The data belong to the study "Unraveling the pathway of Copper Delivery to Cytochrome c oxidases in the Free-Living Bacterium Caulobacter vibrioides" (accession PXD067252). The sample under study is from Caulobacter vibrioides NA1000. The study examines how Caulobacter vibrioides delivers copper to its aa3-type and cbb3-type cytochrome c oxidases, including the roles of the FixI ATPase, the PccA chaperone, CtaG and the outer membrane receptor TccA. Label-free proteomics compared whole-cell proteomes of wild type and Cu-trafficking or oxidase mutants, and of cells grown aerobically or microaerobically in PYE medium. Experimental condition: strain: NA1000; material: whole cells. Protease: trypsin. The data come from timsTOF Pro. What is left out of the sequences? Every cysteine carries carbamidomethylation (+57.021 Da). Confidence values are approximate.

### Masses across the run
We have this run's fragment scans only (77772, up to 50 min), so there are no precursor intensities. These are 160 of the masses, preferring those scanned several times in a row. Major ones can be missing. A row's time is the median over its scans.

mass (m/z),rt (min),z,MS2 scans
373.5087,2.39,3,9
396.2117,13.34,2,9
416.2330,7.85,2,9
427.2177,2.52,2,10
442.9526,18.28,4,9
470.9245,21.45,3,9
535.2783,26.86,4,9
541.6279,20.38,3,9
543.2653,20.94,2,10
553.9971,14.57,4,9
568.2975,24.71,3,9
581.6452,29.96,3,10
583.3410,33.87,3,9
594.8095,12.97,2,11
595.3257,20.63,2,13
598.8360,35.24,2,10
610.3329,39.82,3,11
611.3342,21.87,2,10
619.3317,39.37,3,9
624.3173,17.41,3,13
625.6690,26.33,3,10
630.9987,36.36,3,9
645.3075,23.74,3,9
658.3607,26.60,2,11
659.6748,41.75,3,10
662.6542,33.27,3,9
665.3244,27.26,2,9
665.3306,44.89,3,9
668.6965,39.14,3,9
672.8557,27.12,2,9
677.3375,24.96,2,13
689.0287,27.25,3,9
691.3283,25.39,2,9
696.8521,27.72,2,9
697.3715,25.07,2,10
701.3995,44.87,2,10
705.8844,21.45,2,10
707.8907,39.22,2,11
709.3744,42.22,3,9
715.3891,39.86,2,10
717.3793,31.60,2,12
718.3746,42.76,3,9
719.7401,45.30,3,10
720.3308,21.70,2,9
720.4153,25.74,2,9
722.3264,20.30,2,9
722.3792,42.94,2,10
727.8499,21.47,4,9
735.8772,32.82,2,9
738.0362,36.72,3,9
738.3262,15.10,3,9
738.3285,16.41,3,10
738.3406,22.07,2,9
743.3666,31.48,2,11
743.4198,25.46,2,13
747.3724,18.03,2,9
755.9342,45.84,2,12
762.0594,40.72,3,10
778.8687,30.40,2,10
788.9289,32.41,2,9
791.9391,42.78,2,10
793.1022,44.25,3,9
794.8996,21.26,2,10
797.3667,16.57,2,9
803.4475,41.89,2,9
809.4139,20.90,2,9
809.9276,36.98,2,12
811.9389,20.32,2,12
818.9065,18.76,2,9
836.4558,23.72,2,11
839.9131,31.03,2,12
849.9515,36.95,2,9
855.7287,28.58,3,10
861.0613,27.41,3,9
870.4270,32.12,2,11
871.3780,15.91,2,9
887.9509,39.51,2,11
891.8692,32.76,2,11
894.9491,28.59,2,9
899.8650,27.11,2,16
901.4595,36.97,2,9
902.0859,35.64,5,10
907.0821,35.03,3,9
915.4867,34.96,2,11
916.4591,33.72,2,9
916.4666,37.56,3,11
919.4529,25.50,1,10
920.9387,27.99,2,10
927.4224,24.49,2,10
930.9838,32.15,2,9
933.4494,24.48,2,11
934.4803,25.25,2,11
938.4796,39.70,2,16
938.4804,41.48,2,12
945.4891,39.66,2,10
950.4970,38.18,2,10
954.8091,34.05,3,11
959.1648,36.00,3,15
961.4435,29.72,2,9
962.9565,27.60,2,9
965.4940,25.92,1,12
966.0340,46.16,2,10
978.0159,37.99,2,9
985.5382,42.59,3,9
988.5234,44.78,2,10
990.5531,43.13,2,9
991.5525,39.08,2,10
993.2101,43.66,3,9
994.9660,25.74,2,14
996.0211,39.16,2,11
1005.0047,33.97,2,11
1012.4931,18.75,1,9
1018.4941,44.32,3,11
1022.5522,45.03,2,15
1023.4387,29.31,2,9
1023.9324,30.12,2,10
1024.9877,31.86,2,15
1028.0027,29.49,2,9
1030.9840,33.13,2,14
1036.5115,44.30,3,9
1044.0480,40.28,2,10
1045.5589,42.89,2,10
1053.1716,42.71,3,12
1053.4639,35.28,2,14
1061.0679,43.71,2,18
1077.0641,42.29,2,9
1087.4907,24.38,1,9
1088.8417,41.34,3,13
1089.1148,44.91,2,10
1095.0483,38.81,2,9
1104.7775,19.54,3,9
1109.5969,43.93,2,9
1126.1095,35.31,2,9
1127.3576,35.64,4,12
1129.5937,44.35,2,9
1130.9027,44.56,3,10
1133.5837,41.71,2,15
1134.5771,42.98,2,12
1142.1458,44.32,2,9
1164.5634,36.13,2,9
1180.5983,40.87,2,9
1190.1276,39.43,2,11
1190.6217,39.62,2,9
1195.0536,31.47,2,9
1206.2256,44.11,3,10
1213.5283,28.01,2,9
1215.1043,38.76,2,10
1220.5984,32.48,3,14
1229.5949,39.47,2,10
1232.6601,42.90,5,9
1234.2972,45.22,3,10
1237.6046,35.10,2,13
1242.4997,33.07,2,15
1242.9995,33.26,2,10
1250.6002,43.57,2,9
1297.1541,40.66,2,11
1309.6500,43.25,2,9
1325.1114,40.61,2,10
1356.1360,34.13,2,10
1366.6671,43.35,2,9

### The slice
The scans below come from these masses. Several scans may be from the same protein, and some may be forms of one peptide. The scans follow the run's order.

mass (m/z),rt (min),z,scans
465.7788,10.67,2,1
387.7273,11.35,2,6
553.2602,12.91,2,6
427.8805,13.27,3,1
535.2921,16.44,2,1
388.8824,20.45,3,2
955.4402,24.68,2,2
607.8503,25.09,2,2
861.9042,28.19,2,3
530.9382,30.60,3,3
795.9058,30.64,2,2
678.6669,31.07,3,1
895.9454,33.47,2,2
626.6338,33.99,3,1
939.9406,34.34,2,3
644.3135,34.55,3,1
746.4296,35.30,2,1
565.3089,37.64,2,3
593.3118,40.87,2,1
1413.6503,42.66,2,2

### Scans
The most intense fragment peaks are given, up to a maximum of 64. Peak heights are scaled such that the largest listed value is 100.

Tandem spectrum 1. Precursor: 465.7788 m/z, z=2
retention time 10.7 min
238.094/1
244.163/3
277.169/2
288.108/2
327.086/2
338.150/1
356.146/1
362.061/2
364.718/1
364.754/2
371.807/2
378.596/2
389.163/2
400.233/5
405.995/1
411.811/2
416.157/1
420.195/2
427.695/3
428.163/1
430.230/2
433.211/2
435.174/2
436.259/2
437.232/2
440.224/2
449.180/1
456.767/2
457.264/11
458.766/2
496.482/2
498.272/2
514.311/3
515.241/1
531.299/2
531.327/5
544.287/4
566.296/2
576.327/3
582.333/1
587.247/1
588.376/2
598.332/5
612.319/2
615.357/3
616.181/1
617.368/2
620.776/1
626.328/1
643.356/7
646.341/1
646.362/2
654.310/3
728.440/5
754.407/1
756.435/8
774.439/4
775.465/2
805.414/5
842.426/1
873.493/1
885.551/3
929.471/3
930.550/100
Annotated peaks: 531.327 y5 | 646.362 y6 +D | 400.233 b3 +RKD | 544.287 b5 +GS | 643.356 b6 +V | 756.435 b7 +I | 440.224 b4-17 | 626.328 b6-17 | 615.357 a6 | 728.440 a7 | 457.264 precursor-17^2 | 930.550 precursor
Peptide call: RKDGSVIR
Estimated probability: 0.99

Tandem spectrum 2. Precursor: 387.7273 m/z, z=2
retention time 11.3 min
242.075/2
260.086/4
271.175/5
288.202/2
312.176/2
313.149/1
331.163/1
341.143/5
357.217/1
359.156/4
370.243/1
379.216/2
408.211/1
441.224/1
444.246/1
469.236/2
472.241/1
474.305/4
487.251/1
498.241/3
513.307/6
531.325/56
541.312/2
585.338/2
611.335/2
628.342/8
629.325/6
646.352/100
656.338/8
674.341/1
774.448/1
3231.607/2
Compared with scan 1, this peptide measures about 156.10 Da lighter. Shared peaks include scan 1's y5 and y6. Moved by the same mass: that scan's b6 to 487.251 (b5 here).
Annotated peaks: 288.202 y2 +IR | 474.305 y4 +SV | 531.325 y5 +G | 646.352 y6 +D | 487.251 b5 | 271.175 y2-17 | 370.243 y3-17 | 628.342 y6-18 | 629.325 y6-17 | 469.236 b5-18 | 379.216 precursor-17^2 | 774.448 precursor | 242.075 int(DGS-18) | 260.086 int(DGS) | 359.156 int(DGSV)
Peptide call: KDGSVIR
Estimated probability: 0.99

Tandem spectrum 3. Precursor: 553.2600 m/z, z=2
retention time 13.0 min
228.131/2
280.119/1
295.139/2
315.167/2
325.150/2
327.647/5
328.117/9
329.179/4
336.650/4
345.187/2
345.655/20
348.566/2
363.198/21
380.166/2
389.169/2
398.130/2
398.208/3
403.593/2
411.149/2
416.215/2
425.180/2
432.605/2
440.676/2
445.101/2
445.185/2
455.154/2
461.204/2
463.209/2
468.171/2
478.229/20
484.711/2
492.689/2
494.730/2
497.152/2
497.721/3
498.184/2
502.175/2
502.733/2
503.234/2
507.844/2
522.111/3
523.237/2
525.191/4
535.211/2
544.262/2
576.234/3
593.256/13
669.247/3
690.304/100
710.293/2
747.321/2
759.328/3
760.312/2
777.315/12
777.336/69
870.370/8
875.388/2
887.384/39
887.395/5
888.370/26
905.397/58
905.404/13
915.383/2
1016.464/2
Annotated peaks: 363.198 y3 +STR | 478.229 y4 +D | 593.256 y5 +D | 690.304 y6 +P | 345.655 y6^2 | 777.336 y7 +S | 389.169 y7^2 | 905.397 y8 +Q | 502.733 y9^2 +V | 329.179 b3 +TVQ | 416.215 b4 +S | 345.187 y3-18 | 461.204 y4-17 | 576.234 y5-17 | 336.650 y6-18^2 | 759.328 y7-18 | 760.312 y7-17 | 380.166 y7-18^2 | 887.384 y8-18 | 888.370 y8-17 | 398.208 b4-18 | 544.262 precursor-18^2 | 315.167 int(VQS) | 503.234 y9^2 13C
Peptide call: TVQSPDDSTR
Estimated probability: 0.99

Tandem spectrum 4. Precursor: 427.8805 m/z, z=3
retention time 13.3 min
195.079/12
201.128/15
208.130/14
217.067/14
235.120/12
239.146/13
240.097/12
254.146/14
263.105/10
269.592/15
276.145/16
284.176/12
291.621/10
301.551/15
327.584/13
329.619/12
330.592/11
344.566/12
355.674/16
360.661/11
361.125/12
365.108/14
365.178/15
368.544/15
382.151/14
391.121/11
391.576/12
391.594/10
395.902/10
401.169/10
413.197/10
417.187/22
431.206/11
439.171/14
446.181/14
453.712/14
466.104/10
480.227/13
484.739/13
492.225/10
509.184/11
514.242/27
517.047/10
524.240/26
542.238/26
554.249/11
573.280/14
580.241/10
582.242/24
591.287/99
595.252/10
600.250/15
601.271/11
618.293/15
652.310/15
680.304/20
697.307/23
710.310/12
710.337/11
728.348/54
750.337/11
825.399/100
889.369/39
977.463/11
Annotated peaks: 284.176 y2 +HK | 591.287 y5 +SGY | 728.348 y6 +H | 825.399 y7 +P | 413.197 y7^2 | 573.280 y5-18 | 710.337 y6-18 | 355.674 y6-18^2 | 542.238 int(PHSGY)
Peptide call: SLNAAPHSGYHK
Estimated probability: 0.90

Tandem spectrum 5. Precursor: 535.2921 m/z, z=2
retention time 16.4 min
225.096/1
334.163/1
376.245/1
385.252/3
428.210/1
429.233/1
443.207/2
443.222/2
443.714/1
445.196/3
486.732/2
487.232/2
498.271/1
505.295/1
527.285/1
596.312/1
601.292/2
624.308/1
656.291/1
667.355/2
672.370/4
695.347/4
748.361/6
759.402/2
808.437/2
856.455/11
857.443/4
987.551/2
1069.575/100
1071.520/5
Annotated peaks: 672.370 y6 | 759.402 y7 +S | 856.455 y8 +P | 624.308 b6 | 695.347 b7 +A | 808.437 b8 +L | 498.271 y9-17^2 | 667.355 a7 | 1069.575 precursor
Peptide call: GRPSPEALSR
Estimated probability: 0.90

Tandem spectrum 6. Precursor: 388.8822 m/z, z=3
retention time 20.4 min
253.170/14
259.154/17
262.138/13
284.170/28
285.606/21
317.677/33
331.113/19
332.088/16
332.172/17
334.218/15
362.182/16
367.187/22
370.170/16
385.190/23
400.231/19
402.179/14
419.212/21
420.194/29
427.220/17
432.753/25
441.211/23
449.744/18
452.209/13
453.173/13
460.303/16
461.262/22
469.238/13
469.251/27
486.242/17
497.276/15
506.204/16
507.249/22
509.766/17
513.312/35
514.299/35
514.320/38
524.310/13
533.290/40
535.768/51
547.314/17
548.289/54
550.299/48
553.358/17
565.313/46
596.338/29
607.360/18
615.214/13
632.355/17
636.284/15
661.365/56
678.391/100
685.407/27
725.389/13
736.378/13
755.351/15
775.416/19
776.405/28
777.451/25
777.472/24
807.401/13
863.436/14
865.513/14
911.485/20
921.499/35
Annotated peaks: 262.138 y2 +DK | 565.313 y4 +RF | 678.391 y5 +I | 777.472 y6 +V | 432.753 y7^2 +S | 921.499 y8 +G | 461.262 y8^2 | 509.766 b9^2 | 548.289 y4-17 | 661.365 y5-17 | 370.170 b4-18 | 469.238 b5-18
Peptide call: KDGSVIRFDK
Estimated probability: 0.99

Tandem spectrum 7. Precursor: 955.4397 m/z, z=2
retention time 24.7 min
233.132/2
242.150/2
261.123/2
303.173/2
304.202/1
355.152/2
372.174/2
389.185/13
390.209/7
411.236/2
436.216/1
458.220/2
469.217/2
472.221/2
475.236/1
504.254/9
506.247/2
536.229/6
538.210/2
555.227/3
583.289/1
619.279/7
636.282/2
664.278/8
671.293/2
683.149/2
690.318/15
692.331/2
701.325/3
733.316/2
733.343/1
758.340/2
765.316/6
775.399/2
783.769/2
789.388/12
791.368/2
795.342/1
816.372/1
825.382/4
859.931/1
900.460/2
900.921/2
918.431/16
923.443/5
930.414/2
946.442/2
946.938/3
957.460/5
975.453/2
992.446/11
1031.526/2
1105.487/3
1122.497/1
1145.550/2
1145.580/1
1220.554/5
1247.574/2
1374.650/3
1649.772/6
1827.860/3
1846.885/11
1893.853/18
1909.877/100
Annotated peaks: 303.173 y3 +GAR | 390.209 y4 +S | 504.254 y5 +N | 619.279 y6 +D | 690.318 y7 +A | 789.388 y8 +V | 918.431 y9 +E | 1031.526 y10 +L | 1145.550 y11 +N | 1374.650 y13 +QT | 1649.772 y15 +QM(ox) | 825.382 y15^2 | 261.123 b2 +M(ox)I | 389.185 b3 +Q | 536.229 b4 +M(ox) | 664.278 b5 +Q | 765.316 b6 +T | 992.446 b8 +NL | 1220.554 b10 +EV | 816.372 y15-18^2 | 472.221 b4-64 | 701.325 b6-64 | 233.132 a2 | 636.282 a5 | 923.443 precursor-64^2 | 946.442 precursor-18^2 | 946.938 precursor-17^2 | 1909.877 precursor | 242.150 int(IQ)
Peptide call: M(ox)IQM(ox)QTNLEVADNSGAR
Estimated probability: 0.99

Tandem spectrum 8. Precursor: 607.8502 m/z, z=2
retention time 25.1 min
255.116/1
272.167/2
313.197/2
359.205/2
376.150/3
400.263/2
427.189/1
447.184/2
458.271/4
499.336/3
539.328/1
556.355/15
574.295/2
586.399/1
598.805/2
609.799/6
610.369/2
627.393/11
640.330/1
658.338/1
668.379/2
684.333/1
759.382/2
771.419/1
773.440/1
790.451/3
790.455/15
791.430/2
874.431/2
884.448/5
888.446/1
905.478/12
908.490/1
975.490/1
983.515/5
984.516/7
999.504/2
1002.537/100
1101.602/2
Annotated peaks: 400.263 y3 +RPK | 499.336 y4 +V | 556.355 y5 +G | 627.393 y6 +A | 790.455 y7 +Y | 905.478 y8 +D | 1002.537 y9 +P | 1101.602 y10 +V | 539.328 y5-17 | 610.369 y6-17 | 773.440 y7-17 | 888.446 y8-17 | 984.516 y9-18 | 313.197 int(GVR) | 376.150 int(PDY) | 447.184 int(PDYA)
Peptide call: LVPDYAGVRPK
Estimated probability: 0.99

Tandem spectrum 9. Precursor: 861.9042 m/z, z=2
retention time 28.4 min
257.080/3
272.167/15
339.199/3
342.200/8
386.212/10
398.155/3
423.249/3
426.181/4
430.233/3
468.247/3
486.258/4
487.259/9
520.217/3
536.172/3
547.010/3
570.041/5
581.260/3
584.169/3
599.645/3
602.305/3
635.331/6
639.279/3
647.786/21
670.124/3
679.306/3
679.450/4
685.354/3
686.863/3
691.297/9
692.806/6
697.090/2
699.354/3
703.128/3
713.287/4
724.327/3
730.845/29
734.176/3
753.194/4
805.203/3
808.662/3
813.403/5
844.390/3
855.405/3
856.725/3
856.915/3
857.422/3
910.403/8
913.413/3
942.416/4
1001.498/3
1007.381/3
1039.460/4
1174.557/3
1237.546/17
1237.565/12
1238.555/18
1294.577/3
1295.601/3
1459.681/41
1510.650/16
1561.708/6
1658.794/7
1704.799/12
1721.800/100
Annotated peaks: 272.167 y2 +PR | 386.212 y3 +N | 487.259 y4 +T | 910.403 y7 +EM(ox)F | 1039.460 y8 +E | 520.217 y8^2 | 1237.546 y10 +PT | 1294.577 y11 +G | 647.786 y11^2 | 691.297 y12^2 +S | 1510.650 y13 +E | 342.200 b3 +LVE | 486.258 b5 +SG | 813.403 b8 +PTE | 639.279 y11-17^2 | 468.247 b5-18 | 1238.555 y10 13C
Peptide call: LVESGPTEEM(ox)FTNPR
Estimated probability: 0.99

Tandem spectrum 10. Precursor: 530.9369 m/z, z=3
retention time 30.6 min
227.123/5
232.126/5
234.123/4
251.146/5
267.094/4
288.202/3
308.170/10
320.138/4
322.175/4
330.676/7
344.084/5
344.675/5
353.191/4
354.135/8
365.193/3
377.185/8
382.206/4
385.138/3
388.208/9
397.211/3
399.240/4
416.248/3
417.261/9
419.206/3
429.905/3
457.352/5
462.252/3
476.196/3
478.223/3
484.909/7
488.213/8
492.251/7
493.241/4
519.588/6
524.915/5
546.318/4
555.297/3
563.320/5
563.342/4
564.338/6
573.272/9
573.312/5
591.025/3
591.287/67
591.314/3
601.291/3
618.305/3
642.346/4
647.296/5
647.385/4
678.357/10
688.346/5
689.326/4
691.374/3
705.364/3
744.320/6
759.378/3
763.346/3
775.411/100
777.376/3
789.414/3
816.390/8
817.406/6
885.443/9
Annotated peaks: 288.202 y2 +LR | 563.320 y4 +FQ | 678.357 y5 +D | 775.411 y6 +P | 388.208 y6^2 | 493.241 y13^3 | 251.146 b2 +LH | 308.170 b3 +G | 462.252 b5 +PG | 591.287 b6 +E | 688.346 b7 +P | 344.675 b7^2 | 816.390 b8 +Q | 399.240 y3-17 | 330.676 y5-18^2 | 885.443 y7-18 | 492.251 y8-17^2 | 573.272 b6-18 | 488.213 int(QPDF)
Peptide call: LHGPGEPQPDFQLR
Estimated probability: 0.99

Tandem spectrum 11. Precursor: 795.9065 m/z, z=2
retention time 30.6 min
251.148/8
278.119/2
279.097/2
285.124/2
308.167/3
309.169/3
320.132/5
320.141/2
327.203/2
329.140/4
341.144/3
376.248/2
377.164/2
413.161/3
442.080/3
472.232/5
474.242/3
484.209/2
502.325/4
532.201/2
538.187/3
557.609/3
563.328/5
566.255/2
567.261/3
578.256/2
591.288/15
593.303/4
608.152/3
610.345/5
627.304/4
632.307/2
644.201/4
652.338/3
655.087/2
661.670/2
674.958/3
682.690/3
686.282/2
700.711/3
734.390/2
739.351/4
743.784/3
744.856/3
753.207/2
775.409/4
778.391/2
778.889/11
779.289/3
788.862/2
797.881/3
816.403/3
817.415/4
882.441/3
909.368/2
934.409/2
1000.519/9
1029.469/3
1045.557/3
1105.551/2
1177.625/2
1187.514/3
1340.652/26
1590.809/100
The same neutral mass as scan 10, at another charge and at about the same time. Recurring here: scan 10's b2, b3, b6, b8, y4 and y6.
Annotated peaks: 563.328 y4 | 775.409 y6 +PD | 1000.519 y8 +PQ | 1340.652 y12 | 739.351 y13^2 +H | 251.148 b2 +LH | 308.167 b3 +G | 591.288 b6 +PGE | 816.403 b8 +PQ | 341.144 int(QPD)
Peptide call: LHGPGEPQPDFQLR
Estimated probability: 0.90

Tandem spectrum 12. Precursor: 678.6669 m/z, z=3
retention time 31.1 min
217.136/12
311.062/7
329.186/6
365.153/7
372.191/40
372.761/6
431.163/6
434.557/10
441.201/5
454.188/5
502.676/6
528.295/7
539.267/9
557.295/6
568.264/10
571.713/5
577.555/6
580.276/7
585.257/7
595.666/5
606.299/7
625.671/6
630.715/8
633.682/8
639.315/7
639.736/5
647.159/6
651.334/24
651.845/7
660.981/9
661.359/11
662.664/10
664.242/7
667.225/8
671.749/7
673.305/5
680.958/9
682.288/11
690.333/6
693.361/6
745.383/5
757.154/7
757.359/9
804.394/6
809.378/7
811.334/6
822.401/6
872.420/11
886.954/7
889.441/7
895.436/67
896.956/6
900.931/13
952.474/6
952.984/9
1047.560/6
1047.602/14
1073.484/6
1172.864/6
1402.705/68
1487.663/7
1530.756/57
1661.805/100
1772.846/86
Annotated peaks: 651.334 y12^2 | 1402.705 y13 +T | 1530.756 y14 +Q | 1661.805 y15 +M | 895.436 y16^2 +Q | 822.401 y15-18^2 | 1772.846 y16-17 | 217.136 a2
Peptide call: MIQMQTNLEVADNSGARR
Estimated probability: 0.90

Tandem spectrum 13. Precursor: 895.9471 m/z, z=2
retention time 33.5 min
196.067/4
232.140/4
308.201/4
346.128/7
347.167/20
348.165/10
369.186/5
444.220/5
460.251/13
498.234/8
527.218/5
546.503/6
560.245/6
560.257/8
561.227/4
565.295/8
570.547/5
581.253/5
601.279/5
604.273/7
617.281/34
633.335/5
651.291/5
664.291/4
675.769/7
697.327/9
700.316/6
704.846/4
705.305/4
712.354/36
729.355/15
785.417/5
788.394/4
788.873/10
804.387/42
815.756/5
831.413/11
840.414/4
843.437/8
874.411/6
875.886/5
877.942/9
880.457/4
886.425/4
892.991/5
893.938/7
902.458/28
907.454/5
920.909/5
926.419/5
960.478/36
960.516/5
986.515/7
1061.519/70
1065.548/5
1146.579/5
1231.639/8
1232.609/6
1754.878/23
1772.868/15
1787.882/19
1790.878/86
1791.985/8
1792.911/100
Annotated peaks: no ion series assigned
Peptide call: unknown

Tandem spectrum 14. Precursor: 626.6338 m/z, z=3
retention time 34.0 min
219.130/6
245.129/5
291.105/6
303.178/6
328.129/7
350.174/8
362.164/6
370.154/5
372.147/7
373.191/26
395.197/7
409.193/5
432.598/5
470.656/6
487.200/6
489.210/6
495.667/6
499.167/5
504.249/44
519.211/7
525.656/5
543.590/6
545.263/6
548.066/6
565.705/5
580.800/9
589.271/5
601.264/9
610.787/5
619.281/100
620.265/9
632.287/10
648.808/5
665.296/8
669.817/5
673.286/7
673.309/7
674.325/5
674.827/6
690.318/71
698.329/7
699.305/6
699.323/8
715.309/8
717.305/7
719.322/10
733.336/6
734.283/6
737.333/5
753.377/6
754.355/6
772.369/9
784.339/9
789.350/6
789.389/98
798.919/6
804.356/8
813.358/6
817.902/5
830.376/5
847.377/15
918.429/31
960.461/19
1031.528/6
Against scan 7, this peptide measures about 31.99 Da lighter. Shared peaks include that scan's y3, y5, y6, y7, y8, y9 and y10. Moved by the same mass: that scan's b5 to 632.287, b6 to 733.336, b8 to 960.461.
Annotated peaks: 303.178 y3 +GAR | 504.249 y5 +NS | 619.281 y6 +D | 690.318 y7 +A | 789.389 y8 +V | 395.197 y8^2 | 918.429 y9 +E | 1031.528 y10 +L | 245.129 b2 +MI | 373.191 b3 +Q | 632.287 b5 +MQ | 733.336 b6 +T | 847.377 b7 +N | 960.461 b8 +L | 601.264 y6-18 | 673.286 y7-17 | 772.369 y8-17 | 487.200 b4-17 | 489.210 int(QMQT)
Peptide call: MIQMQTNLEVADNSGAR
Estimated probability: 0.99

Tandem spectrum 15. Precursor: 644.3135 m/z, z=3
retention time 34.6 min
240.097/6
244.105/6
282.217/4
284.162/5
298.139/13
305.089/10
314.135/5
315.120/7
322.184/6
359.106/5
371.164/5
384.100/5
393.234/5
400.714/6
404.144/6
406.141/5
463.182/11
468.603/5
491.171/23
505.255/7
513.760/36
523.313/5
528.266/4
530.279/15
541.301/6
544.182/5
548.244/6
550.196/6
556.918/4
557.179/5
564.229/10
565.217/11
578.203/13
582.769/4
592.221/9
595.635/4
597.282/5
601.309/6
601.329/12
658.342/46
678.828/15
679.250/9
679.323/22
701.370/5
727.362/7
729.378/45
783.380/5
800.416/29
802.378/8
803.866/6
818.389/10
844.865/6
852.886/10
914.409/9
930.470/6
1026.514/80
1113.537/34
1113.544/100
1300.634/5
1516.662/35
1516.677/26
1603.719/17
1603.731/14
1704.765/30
Annotated peaks: 322.184 y2 +FR | 530.279 y4 +HA | 601.329 y5 +A | 658.342 y6 +G | 729.378 y7 +A | 800.416 y8 +A | 400.714 y8^2 | 1026.514 y10 +PE | 513.760 y10^2 | 1113.544 y11 +S | 678.828 y13^2 +GW | 1516.677 y14 +C | 1603.719 y15 +S | 1704.765 y16 +T | 852.886 y16^2 | 818.389 b7 | 783.380 y8-17 | 505.255 y10-17^2 | 298.139 int(PEA) | 314.135 int(SPE) | 406.141 int(TSCG) | 491.171 int(SCGW) | 679.323 y13^2 13C
Peptide call: LITSCGWSPEAAGAHAFR
Estimated probability: 0.99

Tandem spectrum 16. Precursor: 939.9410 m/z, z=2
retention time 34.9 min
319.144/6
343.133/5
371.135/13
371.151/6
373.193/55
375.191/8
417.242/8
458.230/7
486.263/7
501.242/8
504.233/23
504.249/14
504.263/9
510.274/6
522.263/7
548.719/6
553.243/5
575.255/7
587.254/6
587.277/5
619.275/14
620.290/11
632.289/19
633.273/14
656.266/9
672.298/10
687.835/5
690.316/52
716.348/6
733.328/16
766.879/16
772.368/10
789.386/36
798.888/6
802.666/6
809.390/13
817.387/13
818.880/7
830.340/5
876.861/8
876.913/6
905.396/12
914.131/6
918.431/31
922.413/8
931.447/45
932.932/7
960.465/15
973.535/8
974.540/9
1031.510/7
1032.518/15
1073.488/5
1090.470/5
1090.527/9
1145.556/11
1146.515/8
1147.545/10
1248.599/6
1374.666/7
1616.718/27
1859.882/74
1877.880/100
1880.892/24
Annotated peaks: 504.249 y5 | 619.275 y6 +D | 690.316 y7 +A | 789.386 y8 +V | 918.431 y9 +E | 1031.510 y10 +L | 1145.556 y11 +N | 687.835 y13^2 +QT | 817.387 y15^2 +QM | 373.193 b3 +MIQ | 504.233 b4 +M | 632.289 b5 +Q | 733.328 b6 +T | 960.465 b8 +NL | 672.298 y7-18 | 772.368 y8-17 | 1616.718 y15-17 | 830.340 b7-17 | 1877.880 precursor | 1032.518 y10 13C
Peptide call: MIQMQTNLEVADNSGAR isolated at M+1
Estimated probability: 0.90

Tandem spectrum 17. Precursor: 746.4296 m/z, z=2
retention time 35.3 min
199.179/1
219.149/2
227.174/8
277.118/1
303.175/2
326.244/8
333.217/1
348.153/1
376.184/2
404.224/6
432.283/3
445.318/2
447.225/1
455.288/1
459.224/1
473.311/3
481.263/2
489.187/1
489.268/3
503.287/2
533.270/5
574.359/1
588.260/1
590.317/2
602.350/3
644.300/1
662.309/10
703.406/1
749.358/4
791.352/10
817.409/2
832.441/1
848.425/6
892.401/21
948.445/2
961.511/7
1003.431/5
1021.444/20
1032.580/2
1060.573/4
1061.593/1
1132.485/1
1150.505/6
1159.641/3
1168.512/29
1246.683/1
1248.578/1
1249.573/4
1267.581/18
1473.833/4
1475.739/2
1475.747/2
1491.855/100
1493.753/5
Annotated peaks: 333.217 y3 +SVK | 432.283 y4 +V | 749.358 b7 | 848.425 b8 +V | 961.511 b9 +I | 481.263 b9^2 | 1060.573 b10 +V | 1159.641 b11 +V | 1246.683 b12 +S | 1032.580 a10 | 1491.855 precursor
Peptide call: RYASVGDVIVVSVK
Estimated probability: 0.90
Apparently also in the isolation window: LIVFETEEETGAR, charge 2, m/z 747.38; its peaks: 227.174 b2 | 326.244 b3 | 404.224 y4 | 473.311 b4 | 533.270 y5 | 662.309 y6 | 703.406 b6 | 791.352 y7 | 832.441 b7 | 892.401 y8 | 1021.444 y9 | 1168.512 y10 | 1267.581 y11

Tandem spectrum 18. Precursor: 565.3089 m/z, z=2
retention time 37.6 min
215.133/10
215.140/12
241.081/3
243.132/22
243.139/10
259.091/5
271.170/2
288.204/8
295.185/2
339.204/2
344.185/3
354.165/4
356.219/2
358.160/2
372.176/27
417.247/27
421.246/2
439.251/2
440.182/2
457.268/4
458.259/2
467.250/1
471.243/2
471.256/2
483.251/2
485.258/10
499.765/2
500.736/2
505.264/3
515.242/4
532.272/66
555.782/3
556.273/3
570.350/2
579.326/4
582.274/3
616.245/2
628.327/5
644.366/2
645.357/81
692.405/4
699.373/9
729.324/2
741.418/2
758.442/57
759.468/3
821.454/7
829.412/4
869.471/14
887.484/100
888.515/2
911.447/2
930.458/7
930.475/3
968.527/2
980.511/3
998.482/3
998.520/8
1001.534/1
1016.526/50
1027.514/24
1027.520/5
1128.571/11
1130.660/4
Annotated peaks: 288.204 y2 +LR | 417.247 y3 +E | 532.272 y4 +D | 645.357 y5 +I | 758.442 y6 +L | 887.484 y7 +E | 1016.526 y8 +E | 243.132 b2 +IE | 372.176 b3 +E | 485.258 b4 +L | 515.242 y4-17 | 628.327 y5-17 | 741.418 y6-17 | 869.471 y7-18 | 998.520 y8-18 | 499.765 y8-18^2 | 354.165 b3-18 | 467.250 b4-18 | 215.140 a2 | 344.185 a3 | 457.268 a4 | 241.081 int(EE-18) | 259.091 int(EE) | 356.219 int(ELI) | 358.160 int(IDE) | 471.243 int(ELID)
Peptide call: IEELIDELR
Estimated probability: 0.99

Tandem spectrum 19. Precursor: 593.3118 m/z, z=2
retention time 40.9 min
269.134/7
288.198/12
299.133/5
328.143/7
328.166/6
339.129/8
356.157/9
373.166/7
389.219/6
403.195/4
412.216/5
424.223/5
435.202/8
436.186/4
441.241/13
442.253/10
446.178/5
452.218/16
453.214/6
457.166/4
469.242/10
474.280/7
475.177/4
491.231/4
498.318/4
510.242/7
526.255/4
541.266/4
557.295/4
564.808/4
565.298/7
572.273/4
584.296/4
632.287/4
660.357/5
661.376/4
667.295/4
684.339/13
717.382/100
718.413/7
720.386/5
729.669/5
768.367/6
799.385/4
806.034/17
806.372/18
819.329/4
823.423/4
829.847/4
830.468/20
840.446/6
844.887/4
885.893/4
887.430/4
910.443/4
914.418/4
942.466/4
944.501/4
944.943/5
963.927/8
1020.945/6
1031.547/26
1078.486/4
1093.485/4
Annotated peaks: 288.198 y2 +LR | 474.280 y3 +W | 660.357 y4 +W | 717.382 y5 +G | 830.468 y6 +I | 944.501 y7 +N | 1031.547 y8 +S | 564.808 y9^2 +P | 356.157 b4 | 469.242 b5 +I | 526.255 b6 +G | 339.129 b4-17 | 452.218 b5-17 | 441.241 a5 | 584.296 precursor-18^2 | 299.133 int(PSN) | 373.166 int(WW) | 412.216 int(PSNI)
Peptide call: GPSNIGWWLR
Estimated probability: 0.99

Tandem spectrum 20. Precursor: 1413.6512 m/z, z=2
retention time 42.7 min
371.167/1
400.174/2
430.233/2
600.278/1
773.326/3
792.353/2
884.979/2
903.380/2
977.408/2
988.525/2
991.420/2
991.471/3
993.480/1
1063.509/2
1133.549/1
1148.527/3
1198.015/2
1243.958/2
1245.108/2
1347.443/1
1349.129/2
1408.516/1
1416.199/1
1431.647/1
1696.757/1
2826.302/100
Annotated peaks: 430.233 y4 | 991.471 y9 | 1133.549 y11 +AA | 773.326 b8 | 977.408 b10 +FG | 1431.647 b14 | 903.380 b9-17 | 2826.302 precursor
Peptide call: NDMGGQAVFGPDLEYVAAPDYSVDPAK
Estimated probability: 0.60

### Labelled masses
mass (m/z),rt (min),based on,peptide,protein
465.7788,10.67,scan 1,RKDGSVIR,rplN
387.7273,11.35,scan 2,KDGSVIR,rplN
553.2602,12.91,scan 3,TVQSPDDSTR,pstB
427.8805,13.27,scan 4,SLNAAPHSGYHK,fzlC
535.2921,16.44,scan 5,GRPSPEALSR,fzlC
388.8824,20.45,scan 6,KDGSVIRFDK,rplN
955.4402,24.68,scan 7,M(ox)IQM(ox)QTNLEVADNSGAR,rplN
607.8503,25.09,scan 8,LVPDYAGVRPK,Aminobutyraldehyde dehydrogenase (A0A0H3CB81)
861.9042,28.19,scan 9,LVESGPTEEM(ox)FTNPR,pstB
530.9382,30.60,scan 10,LHGPGEPQPDFQLR,Aminobutyraldehyde dehydrogenase (A0A0H3CB81)
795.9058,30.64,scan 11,LHGPGEPQPDFQLR,Aminobutyraldehyde dehydrogenase (A0A0H3CB81)
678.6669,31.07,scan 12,MIQMQTNLEVADNSGARR,rplN
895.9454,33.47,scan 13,unknown,-
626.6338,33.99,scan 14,MIQMQTNLEVADNSGAR,rplN
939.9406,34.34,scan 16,MIQMQTNLEVADNSGAR isolated at M+1,rplN
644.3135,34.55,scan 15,LITSCGWSPEAAGAHAFR,fzlC
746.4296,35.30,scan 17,RYASVGDVIVVSVK,rplN
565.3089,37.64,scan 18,IEELIDELR,pstB
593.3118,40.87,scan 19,GPSNIGWWLR,fzlC
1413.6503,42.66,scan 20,NDMGGQAVFGPDLEYVAAPDYSVDPAK (uncertain),"Aminobutyraldehyde dehydrogenase (A0A0H3CB81), if the peptide is right"

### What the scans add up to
- Scans 1, 2, 6, 7, 12, 14, 16 and 17: 6 peptides of Large ribosomal subunit protein uL14 (rplN, B8H4E4). These scans cover residues 1-18, 31-44 and 71-81 of its 122 residues.
- Scans 3, 9 and 18: 3 peptides of Phosphate import ATP-binding protein PstB (pstB, B8GYG4). These scans cover residues 2-11, 209-217 and 247-261 of its 274 residues.
- Scans 4, 5, 15 and 19: 4 peptides of FtsZ-localized protein C (fzlC, A0A0H3C3S1). These scans cover residues 268-277, 323-334, 374-391 and 519-528 of its 576 residues.
- Scans 8, 10 and 11: 2 peptides of Aminobutyraldehyde dehydrogenase (CCNA_03278, A0A0H3CB81). These scans cover residues 309-333 of its 372 residues. Scan 20 may belong here too.